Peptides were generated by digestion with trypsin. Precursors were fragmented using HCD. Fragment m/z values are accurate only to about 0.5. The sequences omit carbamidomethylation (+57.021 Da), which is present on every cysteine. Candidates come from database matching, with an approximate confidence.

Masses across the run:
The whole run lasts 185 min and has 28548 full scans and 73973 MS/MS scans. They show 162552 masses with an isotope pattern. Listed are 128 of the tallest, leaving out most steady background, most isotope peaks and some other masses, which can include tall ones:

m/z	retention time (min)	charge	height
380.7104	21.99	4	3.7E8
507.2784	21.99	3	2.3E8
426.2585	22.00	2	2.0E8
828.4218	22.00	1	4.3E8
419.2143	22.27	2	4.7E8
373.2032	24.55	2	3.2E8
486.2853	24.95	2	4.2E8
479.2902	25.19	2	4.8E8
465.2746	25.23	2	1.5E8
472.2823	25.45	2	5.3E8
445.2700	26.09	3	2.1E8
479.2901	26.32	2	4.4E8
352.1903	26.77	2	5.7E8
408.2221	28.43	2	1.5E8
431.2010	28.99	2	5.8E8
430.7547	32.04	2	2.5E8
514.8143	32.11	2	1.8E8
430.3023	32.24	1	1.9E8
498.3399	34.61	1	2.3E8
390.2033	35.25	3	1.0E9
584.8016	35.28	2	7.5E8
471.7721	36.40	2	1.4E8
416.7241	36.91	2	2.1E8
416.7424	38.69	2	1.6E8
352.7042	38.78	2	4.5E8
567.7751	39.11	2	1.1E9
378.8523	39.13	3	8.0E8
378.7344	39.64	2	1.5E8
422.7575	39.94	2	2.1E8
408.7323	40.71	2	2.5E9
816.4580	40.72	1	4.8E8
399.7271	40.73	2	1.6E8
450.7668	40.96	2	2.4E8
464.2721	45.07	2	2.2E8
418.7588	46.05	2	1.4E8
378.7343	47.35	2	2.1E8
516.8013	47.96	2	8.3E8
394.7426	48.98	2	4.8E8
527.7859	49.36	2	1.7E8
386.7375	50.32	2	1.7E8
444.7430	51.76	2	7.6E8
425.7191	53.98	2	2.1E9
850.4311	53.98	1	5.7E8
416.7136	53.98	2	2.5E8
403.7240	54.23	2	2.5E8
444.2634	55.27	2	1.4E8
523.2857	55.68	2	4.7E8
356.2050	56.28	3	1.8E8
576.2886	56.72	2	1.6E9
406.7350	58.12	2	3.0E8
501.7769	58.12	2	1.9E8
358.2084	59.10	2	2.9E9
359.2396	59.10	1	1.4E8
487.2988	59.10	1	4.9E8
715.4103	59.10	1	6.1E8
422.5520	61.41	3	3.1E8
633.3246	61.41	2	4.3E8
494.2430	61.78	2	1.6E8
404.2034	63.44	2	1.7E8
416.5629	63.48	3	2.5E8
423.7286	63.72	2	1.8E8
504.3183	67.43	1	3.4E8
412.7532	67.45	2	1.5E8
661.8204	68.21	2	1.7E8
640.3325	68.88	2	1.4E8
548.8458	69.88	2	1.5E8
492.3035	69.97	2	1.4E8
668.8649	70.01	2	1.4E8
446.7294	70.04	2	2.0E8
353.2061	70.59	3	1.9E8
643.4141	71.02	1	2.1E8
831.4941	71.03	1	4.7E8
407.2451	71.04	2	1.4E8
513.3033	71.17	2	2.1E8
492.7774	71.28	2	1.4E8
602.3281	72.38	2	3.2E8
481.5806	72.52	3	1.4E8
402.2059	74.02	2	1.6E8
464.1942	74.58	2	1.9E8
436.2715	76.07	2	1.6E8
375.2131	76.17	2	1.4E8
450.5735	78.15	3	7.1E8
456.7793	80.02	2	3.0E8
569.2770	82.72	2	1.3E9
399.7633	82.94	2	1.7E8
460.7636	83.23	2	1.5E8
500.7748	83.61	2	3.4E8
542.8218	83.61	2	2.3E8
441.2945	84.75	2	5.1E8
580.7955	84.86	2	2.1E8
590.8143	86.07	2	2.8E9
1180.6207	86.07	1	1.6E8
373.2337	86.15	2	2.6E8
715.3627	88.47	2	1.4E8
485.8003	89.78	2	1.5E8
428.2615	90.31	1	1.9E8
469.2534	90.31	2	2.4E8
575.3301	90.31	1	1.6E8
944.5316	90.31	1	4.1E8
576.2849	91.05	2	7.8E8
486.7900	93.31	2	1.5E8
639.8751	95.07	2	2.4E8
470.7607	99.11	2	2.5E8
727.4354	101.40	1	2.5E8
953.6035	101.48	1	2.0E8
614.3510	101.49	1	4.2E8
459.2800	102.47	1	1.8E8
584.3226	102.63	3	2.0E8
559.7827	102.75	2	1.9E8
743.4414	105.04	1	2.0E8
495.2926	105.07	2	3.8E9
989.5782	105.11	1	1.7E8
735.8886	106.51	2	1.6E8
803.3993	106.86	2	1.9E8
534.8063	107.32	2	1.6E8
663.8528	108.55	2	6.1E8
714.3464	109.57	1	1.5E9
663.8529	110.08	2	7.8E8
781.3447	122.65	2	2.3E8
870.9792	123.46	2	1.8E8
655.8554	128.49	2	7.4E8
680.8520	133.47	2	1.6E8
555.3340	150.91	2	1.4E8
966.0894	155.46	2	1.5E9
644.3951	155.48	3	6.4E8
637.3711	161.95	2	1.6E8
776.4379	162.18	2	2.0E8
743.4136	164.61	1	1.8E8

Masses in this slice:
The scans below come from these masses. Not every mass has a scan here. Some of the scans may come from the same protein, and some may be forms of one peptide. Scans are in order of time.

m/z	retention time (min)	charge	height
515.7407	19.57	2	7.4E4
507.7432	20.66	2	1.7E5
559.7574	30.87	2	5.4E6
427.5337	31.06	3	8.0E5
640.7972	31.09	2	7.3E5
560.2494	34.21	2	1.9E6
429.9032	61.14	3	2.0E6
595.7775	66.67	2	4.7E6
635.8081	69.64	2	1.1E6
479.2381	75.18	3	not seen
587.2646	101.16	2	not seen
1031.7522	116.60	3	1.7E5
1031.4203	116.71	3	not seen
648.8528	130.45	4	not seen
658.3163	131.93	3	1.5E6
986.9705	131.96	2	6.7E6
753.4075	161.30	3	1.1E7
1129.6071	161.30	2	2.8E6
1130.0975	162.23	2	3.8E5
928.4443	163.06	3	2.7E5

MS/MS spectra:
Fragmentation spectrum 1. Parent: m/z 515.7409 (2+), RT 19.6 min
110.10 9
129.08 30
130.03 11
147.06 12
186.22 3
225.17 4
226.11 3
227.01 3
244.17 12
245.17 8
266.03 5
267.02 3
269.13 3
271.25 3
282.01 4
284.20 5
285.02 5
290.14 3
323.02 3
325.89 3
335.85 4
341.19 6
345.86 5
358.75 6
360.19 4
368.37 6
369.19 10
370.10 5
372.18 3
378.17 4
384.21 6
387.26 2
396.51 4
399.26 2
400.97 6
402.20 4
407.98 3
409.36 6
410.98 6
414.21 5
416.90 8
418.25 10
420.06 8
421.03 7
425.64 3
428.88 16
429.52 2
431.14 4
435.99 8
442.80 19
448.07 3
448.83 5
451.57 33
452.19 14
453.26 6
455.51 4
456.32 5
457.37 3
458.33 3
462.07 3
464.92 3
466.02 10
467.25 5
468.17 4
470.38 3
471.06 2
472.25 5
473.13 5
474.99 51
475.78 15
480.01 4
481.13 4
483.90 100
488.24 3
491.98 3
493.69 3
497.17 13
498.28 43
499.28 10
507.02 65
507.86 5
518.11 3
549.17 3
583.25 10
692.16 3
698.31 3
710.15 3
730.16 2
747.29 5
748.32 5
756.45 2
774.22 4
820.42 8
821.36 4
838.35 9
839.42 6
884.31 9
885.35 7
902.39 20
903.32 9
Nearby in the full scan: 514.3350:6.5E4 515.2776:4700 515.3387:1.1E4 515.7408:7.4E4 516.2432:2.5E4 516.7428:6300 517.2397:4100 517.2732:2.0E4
Fragment assignments: 147.06 (y1), 284.20 (y2), 341.19 (y3), 583.25 (y5), 698.31 (y6), 902.39 (y8), 451.57 (y8++), 186.22 (b2), 448.07 (b4), 747.29 (b7), 884.31 (b8), 129.08 (y1-H2O), 431.14 (b4-NH3), 442.80 (b8++ or y8-H2O++), 507.02 (p-H2O++), 110.10 (Imm-H), 903.32 (y8 13C)
Proposed peptide: KGM(ox)DNQGHK
Confidence in the match: almost certain

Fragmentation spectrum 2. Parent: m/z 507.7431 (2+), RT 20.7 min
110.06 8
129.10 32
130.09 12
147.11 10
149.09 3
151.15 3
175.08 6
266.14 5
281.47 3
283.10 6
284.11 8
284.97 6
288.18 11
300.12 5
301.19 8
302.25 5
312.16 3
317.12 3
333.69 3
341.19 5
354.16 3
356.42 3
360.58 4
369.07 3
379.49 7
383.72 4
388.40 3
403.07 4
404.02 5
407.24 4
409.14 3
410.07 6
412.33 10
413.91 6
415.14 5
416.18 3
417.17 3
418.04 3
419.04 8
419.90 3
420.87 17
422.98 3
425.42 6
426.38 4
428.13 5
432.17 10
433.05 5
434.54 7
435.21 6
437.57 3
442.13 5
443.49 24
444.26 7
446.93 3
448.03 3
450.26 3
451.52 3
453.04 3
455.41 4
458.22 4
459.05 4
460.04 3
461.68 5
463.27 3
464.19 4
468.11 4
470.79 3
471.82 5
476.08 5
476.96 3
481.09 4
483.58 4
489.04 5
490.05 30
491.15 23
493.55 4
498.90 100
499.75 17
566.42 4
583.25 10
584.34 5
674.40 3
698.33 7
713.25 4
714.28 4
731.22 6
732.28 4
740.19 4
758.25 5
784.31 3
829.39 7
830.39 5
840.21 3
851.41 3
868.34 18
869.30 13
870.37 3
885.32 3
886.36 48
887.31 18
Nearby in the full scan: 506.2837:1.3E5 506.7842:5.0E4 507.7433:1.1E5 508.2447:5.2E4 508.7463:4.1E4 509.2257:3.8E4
Against scan 1, this peptide measures about 16.00 Da lighter. The peaks in common include that scan's y1, y2, y3, y5 and y6. Shifted by that mass: that scan's b4 to 432.17, b7 to 731.22, b8 to 868.34, y8 to 886.36.
Fragment assignments: 147.11 (y1), 284.11 (y2), 341.19 (y3), 583.25 (y5), 698.33 (y6), 829.39 (y7), 886.36 (y8), 317.12 (b3), 432.17 (b4), 731.22 (b7), 868.34 (b8), 129.10 (y1-H2O), 266.14 (y2-H2O), 300.12 (b3-NH3), 713.25 (b7-H2O), 714.28 (b7-NH3), 498.90 (p-H2O++), 110.06 (Imm-H), 584.34 (y5 13C), 830.39 (y7 13C), 887.31 (y8 13C)
Proposed peptide: KGMDNQGHK
Confidence in the match: almost certain

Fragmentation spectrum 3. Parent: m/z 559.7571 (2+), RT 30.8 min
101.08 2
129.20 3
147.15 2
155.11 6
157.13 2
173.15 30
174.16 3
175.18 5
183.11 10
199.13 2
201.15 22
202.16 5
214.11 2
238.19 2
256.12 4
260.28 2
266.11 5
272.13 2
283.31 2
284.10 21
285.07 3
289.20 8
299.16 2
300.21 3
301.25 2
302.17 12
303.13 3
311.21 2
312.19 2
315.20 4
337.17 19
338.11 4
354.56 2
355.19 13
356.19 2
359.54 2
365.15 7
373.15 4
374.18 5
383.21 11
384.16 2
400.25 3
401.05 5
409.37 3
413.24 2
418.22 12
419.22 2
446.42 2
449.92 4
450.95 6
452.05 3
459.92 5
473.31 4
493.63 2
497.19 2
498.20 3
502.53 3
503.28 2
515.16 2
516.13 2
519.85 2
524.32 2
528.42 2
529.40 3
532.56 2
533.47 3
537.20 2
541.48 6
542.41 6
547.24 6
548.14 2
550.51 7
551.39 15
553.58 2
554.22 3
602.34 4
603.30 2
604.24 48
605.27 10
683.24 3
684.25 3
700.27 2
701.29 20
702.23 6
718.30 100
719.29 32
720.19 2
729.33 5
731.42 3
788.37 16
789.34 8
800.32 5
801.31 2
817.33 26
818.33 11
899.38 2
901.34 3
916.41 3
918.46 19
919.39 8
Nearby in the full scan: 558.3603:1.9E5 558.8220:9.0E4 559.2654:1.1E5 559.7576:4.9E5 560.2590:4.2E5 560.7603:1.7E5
Fragment assignments: 175.18 (y1), 289.20 (y2), 418.22 (y3), 547.24 (y4), 604.24 (y5), 718.30 (y6), 817.33 (y7), 918.46 (y8), 201.15 (b2), 302.17 (b3), 701.29 (b7), 700.27 (y6-H2O), 183.11 (b2-H2O), 284.10 (b3-H2O), 383.21 (b4-H2O), 498.20 (b5-NH3), 554.22 (b6-H2O), 683.24 (b7-H2O), 173.15 (a2), 373.15 (a4), 916.41 (a9), 384.16 (b4-H2O 13C), 419.22 (y3 13C), 548.14 (y4 13C), 605.27 (y5 13C), 702.23 (b7 13C), 719.29 (y6 13C), 818.33 (y7 13C), 919.39 (y8 13C)
Proposed peptide: EATVNGEENR
Confidence in the match: almost certain

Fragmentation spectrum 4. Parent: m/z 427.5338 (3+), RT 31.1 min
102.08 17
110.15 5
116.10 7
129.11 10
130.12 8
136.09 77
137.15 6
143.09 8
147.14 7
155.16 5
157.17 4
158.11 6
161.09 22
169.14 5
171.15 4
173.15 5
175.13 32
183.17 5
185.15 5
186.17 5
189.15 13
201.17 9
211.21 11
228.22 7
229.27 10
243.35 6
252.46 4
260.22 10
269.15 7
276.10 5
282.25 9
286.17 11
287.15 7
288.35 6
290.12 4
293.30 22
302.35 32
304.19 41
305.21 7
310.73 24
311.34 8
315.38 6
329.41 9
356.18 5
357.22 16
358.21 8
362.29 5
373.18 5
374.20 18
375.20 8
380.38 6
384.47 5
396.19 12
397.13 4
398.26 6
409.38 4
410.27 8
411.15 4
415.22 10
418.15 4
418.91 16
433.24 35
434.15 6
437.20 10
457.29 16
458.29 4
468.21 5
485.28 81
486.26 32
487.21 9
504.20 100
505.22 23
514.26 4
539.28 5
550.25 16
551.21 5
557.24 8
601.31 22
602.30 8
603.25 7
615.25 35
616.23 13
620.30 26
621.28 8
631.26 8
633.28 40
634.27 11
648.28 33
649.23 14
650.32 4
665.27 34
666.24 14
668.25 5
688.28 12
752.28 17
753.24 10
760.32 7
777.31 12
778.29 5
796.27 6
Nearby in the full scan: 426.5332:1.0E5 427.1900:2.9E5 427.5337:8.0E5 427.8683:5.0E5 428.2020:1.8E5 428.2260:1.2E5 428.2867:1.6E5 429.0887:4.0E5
Fragment assignments: 175.13 (y1), 304.19 (y2), 433.24 (y3), 504.20 (y4), 633.28 (y5), 796.27 (y6), 228.22 (b2), 357.22 (b3), 485.28 (b4), 648.28 (b5), 777.31 (b6), 157.17 (y1-H2O), 158.11 (y1-NH3), 286.17 (y2-H2O), 415.22 (y3-H2O), 468.21 (b4-NH3), 457.29 (a4), 136.09 (Imm-Y), 434.15 (y3 13C), 486.26 (b4 13C), 505.22 (y4 13C), 634.27 (y5 13C), 649.23 (b5 13C), 778.29 (b6 13C)
Proposed peptide: AREQYEAEER
Confidence in the match: almost certain

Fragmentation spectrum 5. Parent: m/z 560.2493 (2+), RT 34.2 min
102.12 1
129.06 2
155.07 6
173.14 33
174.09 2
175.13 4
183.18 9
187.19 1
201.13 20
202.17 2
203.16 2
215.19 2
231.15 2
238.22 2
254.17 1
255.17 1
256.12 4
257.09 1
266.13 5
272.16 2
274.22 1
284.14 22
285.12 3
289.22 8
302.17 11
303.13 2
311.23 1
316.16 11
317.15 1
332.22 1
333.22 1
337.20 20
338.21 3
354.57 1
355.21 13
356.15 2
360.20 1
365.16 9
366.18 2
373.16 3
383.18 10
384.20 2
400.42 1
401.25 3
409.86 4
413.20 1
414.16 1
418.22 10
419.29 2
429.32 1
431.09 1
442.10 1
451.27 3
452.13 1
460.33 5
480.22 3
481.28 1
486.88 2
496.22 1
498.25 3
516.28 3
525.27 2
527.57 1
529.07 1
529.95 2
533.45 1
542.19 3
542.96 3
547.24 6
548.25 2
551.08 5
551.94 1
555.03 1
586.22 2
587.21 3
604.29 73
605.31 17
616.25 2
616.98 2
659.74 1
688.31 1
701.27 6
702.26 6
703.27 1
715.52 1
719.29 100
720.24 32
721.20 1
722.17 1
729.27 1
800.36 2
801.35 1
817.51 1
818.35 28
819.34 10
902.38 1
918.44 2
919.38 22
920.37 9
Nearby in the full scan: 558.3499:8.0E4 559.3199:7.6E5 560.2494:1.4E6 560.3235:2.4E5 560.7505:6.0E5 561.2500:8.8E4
Compared with scan 3, this peptide measures about 0.98 Da heavier. The peaks in common include scan 3's b2, b3, y1, y2, y3, y4 and y5.
Fragment assignments: 175.13 (y1), 289.22 (y2), 418.22 (y3), 547.24 (y4), 604.29 (y5), 719.29 (y6), 818.35 (y7), 409.86 (y7++), 919.38 (y8), 460.33 (y8++), 201.13 (b2), 302.17 (b3), 401.25 (b4), 516.28 (b5), 272.16 (y2-NH3), 587.21 (y5-NH3), 701.27 (y6-H2O), 183.18 (b2-H2O), 284.14 (b3-H2O), 383.18 (b4-H2O), 498.25 (b5-H2O), 173.14 (a2), 373.16 (a4), 384.20 (b4-H2O 13C), 419.29 (y3 13C), 548.25 (y4 13C), 605.31 (y5 13C), 720.24 (y6 13C), 819.34 (y7 13C), 920.37 (y8 13C)
Proposed peptide: EATVN(deam)GEENR
Confidence in the match: almost certain

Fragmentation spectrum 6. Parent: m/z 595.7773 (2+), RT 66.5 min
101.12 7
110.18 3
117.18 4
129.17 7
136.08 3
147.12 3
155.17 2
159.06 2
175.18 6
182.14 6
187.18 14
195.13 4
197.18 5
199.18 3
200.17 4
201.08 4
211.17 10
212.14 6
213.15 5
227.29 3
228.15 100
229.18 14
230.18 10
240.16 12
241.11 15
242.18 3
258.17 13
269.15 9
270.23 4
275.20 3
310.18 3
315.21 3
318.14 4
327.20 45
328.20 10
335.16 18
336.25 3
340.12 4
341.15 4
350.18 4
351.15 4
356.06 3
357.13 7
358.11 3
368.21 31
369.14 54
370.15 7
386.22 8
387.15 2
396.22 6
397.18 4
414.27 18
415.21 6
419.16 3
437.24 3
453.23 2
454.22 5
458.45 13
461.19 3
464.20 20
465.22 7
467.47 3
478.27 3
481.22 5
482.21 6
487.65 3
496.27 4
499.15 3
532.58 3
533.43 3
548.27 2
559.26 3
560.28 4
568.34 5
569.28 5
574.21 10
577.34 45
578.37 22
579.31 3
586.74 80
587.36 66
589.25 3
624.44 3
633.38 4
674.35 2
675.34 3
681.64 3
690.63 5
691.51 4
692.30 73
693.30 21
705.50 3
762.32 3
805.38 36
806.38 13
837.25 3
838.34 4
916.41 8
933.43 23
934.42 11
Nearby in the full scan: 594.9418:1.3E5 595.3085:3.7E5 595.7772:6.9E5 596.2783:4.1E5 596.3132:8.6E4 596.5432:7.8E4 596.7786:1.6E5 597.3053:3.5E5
Fragment assignments: 175.18 (y1), 335.16 (y2), 464.20 (y3), 577.34 (y4), 692.30 (y5), 805.38 (y6), 933.43 (y7), 258.17 (b2), 386.22 (b3), 318.14 (y2-NH3), 559.26 (y4-H2O), 560.28 (y4-NH3), 674.35 (y5-H2O), 916.41 (y7-NH3), 458.45 (y7-H2O++), 240.16 (b2-H2O), 241.11 (b2-NH3), 368.21 (b3-H2O), 369.14 (b3-NH3), 481.22 (b4-H2O), 482.21 (b4-NH3), 101.12 (a1), 586.74 (p-H2O++), 370.15 (b3-NH3 13C), 387.15 (b3 13C), 465.22 (y3 13C), 578.37 (y4 13C), 693.30 (y5 13C), 806.38 (y6 13C), 934.42 (y7 13C)
Proposed peptide: QEQIDLECR
Confidence in the match: almost certain

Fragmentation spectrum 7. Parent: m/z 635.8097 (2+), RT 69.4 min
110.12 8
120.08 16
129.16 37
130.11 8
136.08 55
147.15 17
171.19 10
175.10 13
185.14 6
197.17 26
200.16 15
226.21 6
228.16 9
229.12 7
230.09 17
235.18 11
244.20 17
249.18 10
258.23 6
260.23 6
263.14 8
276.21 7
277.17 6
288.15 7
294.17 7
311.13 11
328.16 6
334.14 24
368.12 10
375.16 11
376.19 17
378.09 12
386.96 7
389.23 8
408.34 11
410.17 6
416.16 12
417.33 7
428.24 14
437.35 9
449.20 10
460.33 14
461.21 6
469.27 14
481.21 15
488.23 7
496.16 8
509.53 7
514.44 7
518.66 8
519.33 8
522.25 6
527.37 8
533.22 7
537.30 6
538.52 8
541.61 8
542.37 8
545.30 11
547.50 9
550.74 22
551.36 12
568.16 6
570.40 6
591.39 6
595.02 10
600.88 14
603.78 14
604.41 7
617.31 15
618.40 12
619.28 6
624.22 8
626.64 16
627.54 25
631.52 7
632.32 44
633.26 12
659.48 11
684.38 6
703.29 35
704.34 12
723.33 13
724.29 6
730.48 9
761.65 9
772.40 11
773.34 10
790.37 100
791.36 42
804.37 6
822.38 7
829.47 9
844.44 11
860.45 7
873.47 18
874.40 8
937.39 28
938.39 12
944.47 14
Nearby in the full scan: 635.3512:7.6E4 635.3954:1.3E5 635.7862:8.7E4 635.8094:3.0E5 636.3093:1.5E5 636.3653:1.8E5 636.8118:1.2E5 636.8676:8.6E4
Fragment assignments: 175.10 (y1), 288.15 (y2), 416.16 (y3), 545.30 (y4), 632.32 (y5), 703.29 (y6), 790.37 (y7), 937.39 (y8), 469.27 (y8++), 550.74 (y9++), 171.19 (b2), 334.14 (b3), 481.21 (b4), 568.16 (b5), 772.40 (y7-H2O), 626.64 (p-H2O++), 136.08 (Imm-Y), 633.26 (y5 13C), 704.34 (y6 13C), 791.36 (y7 13C), 938.39 (y8 13C)
Proposed peptide: LGYM(ox)SASEQLR
Confidence in the match: almost certain

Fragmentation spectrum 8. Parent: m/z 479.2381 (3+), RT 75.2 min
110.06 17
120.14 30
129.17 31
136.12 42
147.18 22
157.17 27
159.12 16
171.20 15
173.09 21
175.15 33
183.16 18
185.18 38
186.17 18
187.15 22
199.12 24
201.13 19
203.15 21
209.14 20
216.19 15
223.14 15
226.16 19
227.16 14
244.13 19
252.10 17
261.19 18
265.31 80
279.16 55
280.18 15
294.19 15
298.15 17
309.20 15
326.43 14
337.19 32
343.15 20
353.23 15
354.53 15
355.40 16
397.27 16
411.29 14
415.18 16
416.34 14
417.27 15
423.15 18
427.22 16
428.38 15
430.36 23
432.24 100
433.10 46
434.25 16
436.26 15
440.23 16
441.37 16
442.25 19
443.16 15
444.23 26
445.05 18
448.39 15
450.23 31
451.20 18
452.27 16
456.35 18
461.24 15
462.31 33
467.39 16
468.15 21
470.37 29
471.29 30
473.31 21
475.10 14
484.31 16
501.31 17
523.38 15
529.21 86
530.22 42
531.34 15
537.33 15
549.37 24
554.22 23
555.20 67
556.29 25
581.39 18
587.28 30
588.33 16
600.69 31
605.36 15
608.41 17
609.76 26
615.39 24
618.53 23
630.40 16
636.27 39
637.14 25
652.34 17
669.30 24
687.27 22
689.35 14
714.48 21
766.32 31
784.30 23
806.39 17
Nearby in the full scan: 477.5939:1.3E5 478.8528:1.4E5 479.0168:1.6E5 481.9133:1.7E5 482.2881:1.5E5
Fragment assignments: 175.15 (y1), 432.24 (y3), 529.21 (y4), 265.31 (y4++), 630.40 (y5), 687.27 (y6), 784.30 (y7), 441.37 (y8++), 185.18 (b2), 298.15 (b3), 484.31 (b5), 555.20 (b6), 652.34 (b7), 806.39 (b9), 337.19 (b4-H2O), 157.17 (a2 or y1-H2O), 556.29 (b6 13C)
Proposed peptide: SPLGEAPPGTPPCR
Confidence in the match: almost certain

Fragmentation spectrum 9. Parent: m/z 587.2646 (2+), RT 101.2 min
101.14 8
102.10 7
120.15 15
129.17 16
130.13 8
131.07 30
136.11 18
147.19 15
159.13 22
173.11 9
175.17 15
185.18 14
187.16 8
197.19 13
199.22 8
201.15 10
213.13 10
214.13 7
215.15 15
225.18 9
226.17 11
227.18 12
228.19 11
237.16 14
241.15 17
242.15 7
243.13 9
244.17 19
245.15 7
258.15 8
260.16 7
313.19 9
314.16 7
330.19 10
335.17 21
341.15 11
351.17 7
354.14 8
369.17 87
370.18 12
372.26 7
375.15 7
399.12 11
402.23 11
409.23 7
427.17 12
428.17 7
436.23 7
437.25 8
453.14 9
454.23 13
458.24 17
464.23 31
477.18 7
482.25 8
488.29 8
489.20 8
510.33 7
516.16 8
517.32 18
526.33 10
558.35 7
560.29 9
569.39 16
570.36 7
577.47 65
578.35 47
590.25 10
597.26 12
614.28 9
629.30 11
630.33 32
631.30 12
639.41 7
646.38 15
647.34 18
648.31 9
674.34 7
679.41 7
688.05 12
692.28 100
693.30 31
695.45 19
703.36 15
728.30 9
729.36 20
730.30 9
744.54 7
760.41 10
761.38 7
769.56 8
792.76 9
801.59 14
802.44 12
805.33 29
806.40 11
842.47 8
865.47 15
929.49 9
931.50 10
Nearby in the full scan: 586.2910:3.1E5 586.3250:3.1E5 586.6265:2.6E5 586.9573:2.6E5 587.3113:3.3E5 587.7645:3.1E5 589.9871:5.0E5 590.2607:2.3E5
Compared with scan 6, this peptide measures about 17.03 Da lighter. Recurring here: scan 6's y1, y2, y3, y4, y5 and y6. Moved by the same mass: scan 6's b2 to 241.15, b3 to 369.17.
Fragment assignments: 175.17 (y1), 335.17 (y2), 464.23 (y3), 577.47 (y4), 692.28 (y5), 805.33 (y6), 241.15 (b2), 369.17 (b3), 482.25 (b4), 597.26 (b5), 560.29 (y4-NH3), 674.34 (y5-H2O), 351.17 (b3-H2O), 213.13 (a2), 341.15 (a3), 370.18 (b3 13C), 693.30 (y5 13C), 806.40 (y6 13C)
Proposed peptide: (pyro)-QEQIDLECR
Confidence in the match: almost certain

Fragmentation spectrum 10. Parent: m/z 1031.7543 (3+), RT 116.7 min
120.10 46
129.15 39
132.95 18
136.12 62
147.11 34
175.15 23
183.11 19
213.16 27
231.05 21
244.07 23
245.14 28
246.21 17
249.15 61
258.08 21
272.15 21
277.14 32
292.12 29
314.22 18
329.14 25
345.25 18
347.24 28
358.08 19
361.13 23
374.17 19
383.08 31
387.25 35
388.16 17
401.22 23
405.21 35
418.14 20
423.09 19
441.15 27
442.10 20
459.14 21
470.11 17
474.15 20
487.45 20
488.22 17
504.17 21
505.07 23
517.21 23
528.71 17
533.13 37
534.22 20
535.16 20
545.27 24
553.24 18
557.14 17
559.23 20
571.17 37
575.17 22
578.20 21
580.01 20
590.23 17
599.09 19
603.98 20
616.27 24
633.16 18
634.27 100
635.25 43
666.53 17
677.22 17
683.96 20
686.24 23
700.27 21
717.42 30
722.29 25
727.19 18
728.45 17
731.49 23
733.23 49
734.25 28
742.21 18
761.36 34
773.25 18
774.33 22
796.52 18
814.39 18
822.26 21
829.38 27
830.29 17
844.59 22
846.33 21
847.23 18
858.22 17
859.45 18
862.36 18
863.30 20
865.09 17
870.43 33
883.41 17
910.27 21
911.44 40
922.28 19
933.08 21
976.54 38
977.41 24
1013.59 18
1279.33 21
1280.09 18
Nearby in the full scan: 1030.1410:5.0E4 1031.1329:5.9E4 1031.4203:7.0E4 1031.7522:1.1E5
Fragment assignments: 147.11 (y1), 347.24 (y3), 533.13 (y5), 634.27 (y6), 733.23 (y7), 862.36 (y8), 976.54 (y9), 405.21 (b3), 846.33 (b7), 129.15 (y1-H2O), 329.14 (y3-H2O), 616.27 (y6-H2O), 272.15 (b2-H2O), 599.09 (b5-H2O), 700.27 (b6-H2O), 911.44 (b15-H2O++), 120.10 (Imm-F), 136.12 (Imm-Y), 635.25 (y6 13C), 734.25 (y7 13C), 977.41 (y9 13C)
Proposed peptide: ECDPDTQEDQNFICSYNNEVTGEEAK via the M+1 peak
Confidence in the match: highly likely

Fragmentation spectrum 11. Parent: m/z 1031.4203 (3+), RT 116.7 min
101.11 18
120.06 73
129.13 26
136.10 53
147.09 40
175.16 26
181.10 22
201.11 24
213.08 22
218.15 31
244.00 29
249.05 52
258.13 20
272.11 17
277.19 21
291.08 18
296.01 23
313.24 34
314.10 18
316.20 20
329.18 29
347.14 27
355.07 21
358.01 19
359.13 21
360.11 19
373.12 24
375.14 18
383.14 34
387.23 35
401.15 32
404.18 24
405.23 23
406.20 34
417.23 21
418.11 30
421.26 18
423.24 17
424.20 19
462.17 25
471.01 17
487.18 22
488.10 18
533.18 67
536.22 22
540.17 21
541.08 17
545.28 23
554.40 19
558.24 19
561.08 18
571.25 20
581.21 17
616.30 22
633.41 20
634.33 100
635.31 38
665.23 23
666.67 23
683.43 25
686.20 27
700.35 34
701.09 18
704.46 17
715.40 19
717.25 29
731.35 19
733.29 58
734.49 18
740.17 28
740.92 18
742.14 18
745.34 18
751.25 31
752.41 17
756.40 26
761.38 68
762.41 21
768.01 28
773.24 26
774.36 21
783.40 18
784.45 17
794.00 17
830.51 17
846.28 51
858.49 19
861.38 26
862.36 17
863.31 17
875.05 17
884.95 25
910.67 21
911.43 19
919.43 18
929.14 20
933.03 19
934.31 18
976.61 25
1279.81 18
Fragment assignments: 147.09 (y1), 218.15 (y2), 347.14 (y3), 533.18 (y5), 634.33 (y6), 733.29 (y7), 862.36 (y8), 751.25 (y13++), 846.28 (b7), 201.11 (y2-NH3), 329.18 (y3-H2O), 616.30 (y6-H2O), 120.06 (Imm-F), 136.10 (Imm-Y), 635.31 (y6 13C)
Proposed peptide: ECDPDTQEDQNFICSYNNEVTGEEAK
Confidence in the match: highly likely

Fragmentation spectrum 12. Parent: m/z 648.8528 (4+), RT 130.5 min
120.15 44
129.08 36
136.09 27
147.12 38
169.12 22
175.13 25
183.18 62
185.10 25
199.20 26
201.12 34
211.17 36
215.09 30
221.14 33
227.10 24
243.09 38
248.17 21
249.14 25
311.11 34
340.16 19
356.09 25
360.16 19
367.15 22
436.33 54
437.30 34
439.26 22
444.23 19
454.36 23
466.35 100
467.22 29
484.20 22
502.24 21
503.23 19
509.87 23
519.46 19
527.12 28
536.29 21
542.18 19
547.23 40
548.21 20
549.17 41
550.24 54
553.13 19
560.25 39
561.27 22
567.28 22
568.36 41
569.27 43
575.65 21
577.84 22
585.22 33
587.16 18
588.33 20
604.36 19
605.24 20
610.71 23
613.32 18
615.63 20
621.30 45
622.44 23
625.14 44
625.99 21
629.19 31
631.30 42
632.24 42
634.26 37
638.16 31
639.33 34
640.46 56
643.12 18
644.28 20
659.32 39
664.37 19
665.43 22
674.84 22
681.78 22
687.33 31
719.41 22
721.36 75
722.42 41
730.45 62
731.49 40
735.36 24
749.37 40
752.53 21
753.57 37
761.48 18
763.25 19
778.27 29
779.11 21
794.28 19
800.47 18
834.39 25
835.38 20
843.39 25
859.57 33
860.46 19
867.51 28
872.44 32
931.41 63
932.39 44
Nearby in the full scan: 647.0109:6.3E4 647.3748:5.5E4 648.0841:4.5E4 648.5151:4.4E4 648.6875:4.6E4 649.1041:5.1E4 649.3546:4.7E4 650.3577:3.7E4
Fragment assignments: 147.12 (y1), 248.17 (y2), 547.23 (y5), 634.26 (y6), 721.36 (y7), 834.39 (y8), 931.41 (y9), 509.87 (y10++), 843.39 (y17++), 243.09 (b2), 356.09 (b3), 542.18 (b5), 568.36 (b10++), 674.84 (b12++), 129.08 (y1-H2O), 215.09 (a2), 722.42 (y7 13C), 932.39 (y9 13C)
Proposed peptide: ELLVSQHTVQLVGGLSPLSSPSDTK
Confidence in the match: almost certain

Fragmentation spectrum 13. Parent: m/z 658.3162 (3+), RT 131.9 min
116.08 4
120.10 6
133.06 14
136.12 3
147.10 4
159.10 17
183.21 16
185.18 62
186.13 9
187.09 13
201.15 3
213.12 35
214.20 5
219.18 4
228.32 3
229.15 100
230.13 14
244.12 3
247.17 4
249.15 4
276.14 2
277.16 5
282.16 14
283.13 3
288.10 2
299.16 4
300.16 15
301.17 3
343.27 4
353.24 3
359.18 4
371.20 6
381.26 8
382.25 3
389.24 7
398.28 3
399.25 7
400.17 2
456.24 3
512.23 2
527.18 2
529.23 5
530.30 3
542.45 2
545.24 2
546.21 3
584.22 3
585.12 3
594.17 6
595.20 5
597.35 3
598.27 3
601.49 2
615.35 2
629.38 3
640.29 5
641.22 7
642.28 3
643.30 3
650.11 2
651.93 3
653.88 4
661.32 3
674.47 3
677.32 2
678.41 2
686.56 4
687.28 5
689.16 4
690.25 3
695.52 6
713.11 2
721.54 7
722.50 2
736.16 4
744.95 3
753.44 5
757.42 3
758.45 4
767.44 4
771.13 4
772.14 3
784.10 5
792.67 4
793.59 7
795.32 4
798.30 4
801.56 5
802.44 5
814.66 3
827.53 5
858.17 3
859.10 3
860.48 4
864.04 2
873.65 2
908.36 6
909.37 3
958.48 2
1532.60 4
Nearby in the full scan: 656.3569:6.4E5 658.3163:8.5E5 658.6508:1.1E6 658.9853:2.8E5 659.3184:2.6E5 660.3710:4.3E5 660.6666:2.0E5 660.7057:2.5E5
Fragment assignments: 229.15 (y2), 389.24 (y3), 213.12 (b2), 300.16 (b3), 399.25 (b4), 456.24 (b5), 597.35 (b11++), 653.88 (b12++), 282.16 (b3-H2O), 381.26 (b4-H2O), 185.18 (a2), 136.12 (Imm-Y), 382.25 (b4-H2O 13C), 400.17 (b4 13C)
Proposed peptide: IVSVGDDQEIHIYDCPI
Confidence in the match: almost certain

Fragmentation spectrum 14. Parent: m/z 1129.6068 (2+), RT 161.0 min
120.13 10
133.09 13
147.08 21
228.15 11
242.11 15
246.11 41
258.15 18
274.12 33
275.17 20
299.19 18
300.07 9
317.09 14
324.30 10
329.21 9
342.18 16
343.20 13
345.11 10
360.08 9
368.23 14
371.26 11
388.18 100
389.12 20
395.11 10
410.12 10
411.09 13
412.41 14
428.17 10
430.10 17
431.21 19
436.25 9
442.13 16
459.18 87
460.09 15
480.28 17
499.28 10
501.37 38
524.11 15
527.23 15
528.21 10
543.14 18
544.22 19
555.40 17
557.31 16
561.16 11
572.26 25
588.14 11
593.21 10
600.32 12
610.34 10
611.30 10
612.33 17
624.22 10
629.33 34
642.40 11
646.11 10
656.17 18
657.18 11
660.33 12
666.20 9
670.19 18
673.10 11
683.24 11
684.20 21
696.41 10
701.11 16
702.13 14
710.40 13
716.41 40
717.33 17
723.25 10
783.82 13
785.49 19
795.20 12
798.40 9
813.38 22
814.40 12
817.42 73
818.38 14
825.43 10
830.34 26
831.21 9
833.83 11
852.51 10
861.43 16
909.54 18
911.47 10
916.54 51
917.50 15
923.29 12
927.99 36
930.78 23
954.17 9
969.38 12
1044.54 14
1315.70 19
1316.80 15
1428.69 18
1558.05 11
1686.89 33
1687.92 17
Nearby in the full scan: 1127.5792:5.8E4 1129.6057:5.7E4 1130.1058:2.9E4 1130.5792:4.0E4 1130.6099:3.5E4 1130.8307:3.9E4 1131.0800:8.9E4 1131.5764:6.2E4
Fragment assignments: 147.08 (y1), 275.17 (y2), 501.37 (y4), 629.33 (y5), 716.41 (y6), 817.42 (y7), 916.54 (y8), 1044.54 (y9), 1315.70 (y12), 1428.69 (y13), 1686.89 (y15), 274.12 (b2), 459.18 (b4), 572.26 (b5), 830.34 (b7), 258.15 (y2-NH3), 612.33 (y5-NH3), 442.13 (b4-NH3), 683.24 (b6-H2O), 684.20 (b6-NH3), 813.38 (b7-NH3), 133.09 (a1), 246.11 (a2), 360.08 (a3), 431.21 (a4), 544.22 (a5), 371.26 (y3-NH3 or b3-NH3), 388.18 (b3 or y3), 460.09 (b4 13C), 717.33 (y6 13C), 814.40 (b7-NH3 13C), 818.38 (y7 13C), 831.21 (b7 13C), 917.50 (y8 13C), 1316.80 (y12 13C), 1687.92 (y15 13C)
Proposed peptide: CLNALEELGTLQVTSQILQK
Confidence in the match: almost certain

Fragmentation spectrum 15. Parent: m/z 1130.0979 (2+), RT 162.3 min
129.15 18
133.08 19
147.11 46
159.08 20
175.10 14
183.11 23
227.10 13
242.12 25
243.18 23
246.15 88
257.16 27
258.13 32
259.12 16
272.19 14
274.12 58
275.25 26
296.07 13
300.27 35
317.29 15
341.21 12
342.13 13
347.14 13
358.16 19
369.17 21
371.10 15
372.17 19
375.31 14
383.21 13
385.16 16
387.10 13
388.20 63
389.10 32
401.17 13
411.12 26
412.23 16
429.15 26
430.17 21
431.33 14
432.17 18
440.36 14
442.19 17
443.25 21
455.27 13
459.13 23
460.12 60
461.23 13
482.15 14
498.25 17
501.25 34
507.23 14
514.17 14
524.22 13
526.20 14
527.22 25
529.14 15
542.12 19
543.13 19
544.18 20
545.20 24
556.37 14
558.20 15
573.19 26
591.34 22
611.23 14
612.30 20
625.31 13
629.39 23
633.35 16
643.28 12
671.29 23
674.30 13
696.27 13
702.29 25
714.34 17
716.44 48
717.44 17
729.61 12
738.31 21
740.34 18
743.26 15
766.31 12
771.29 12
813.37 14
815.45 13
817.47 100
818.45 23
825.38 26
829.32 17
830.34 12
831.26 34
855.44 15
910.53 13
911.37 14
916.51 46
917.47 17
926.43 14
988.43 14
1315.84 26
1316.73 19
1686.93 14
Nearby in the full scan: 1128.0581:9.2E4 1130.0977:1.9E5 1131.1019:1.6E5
Relative to scan 14, the neutral mass is about 0.98 Da heavier. The peaks in common include scan 14's y1, y4, y5, y6, y7, y8, y12 and y15.
Fragment assignments: 147.11 (y1), 388.20 (y3), 501.25 (y4), 629.39 (y5), 716.44 (y6), 817.47 (y7), 916.51 (y8), 1315.84 (y12), 1686.93 (y15), 274.12 (b2), 460.12 (b4), 573.19 (b5), 702.29 (b6), 831.26 (b7), 257.16 (y2-H2O), 258.13 (y2-NH3), 612.30 (y5-NH3), 371.10 (b3-H2O), 372.17 (b3-NH3), 442.19 (b4-H2O), 813.37 (b7-H2O), 926.43 (b8-H2O), 133.08 (a1), 246.15 (a2), 432.17 (a4), 545.20 (a5), 674.30 (a6), 461.23 (b4 13C), 717.44 (y6 13C), 818.45 (y7 13C), 917.47 (y8 13C), 1316.73 (y12 13C)
Proposed peptide: CLN(deam)ALEELGTLQVTSQILQK
Confidence in the match: almost certain

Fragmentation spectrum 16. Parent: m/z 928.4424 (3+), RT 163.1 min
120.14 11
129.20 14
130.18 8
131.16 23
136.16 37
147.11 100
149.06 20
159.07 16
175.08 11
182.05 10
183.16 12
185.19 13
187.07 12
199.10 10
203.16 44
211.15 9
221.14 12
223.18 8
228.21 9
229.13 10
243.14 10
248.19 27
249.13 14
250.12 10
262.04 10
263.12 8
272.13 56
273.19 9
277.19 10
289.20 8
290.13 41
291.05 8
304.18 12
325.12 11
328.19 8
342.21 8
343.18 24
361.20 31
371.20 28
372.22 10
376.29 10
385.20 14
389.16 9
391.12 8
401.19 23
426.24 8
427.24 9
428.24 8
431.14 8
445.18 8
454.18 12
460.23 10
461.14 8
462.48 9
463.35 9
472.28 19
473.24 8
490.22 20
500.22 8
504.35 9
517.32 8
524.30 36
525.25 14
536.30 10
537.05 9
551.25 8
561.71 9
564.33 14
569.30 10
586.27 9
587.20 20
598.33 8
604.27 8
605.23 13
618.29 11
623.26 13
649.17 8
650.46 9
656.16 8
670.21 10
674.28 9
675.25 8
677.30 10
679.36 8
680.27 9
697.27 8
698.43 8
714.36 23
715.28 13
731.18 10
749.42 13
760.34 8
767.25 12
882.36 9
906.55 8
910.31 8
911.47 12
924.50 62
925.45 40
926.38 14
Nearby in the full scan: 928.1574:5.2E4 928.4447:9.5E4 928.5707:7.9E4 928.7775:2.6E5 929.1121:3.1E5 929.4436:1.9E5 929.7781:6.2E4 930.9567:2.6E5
Fragment assignments: 147.11 (y1), 248.19 (y2), 361.20 (y3), 524.30 (y4), 714.36 (y5), 924.50 (y7), 203.16 (b2), 290.13 (b3), 389.16 (b4), 490.22 (b5), 605.23 (b6), 343.18 (y3-H2O), 906.55 (y7-H2O), 272.13 (b3-H2O), 587.20 (b6-H2O), 674.28 (b7-H2O), 175.08 (a2), 120.14 (Imm-F), 136.16 (Imm-Y), 525.25 (y4 13C), 715.28 (y5 13C), 925.45 (y7 13C)
Proposed peptide: SDSVTDSGPTFNYLLDM(ox)PLW(kyn)YLTK
Confidence in the match: highly likely

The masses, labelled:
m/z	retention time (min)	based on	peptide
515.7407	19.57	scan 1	KGM(ox)DNQGHK
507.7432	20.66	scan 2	KGMDNQGHK
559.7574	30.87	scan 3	EATVNGEENR
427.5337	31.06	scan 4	AREQYEAEER
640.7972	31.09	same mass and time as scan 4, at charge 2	AREQYEAEER
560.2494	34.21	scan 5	EATVN(deam)GEENR
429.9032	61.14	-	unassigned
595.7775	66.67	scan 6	QEQIDLECR
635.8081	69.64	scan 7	LGYM(ox)SASEQLR
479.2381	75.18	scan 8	SPLGEAPPGTPPCR
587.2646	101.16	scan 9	(pyro)-QEQIDLECR
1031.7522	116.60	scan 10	ECDPDTQEDQNFICSYNNEVTGEEAK via the M+1 peak
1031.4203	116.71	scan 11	ECDPDTQEDQNFICSYNNEVTGEEAK
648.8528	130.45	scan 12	ELLVSQHTVQLVGGLSPLSSPSDTK
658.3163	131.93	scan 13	IVSVGDDQEIHIYDCPI
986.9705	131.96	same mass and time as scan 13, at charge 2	IVSVGDDQEIHIYDCPI
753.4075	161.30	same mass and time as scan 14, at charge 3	CLNALEELGTLQVTSQILQK
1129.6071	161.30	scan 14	CLNALEELGTLQVTSQILQK
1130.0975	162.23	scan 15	CLN(deam)ALEELGTLQVTSQILQK
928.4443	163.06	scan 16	SDSVTDSGPTFNYLLDM(ox)PLW(kyn)YLTK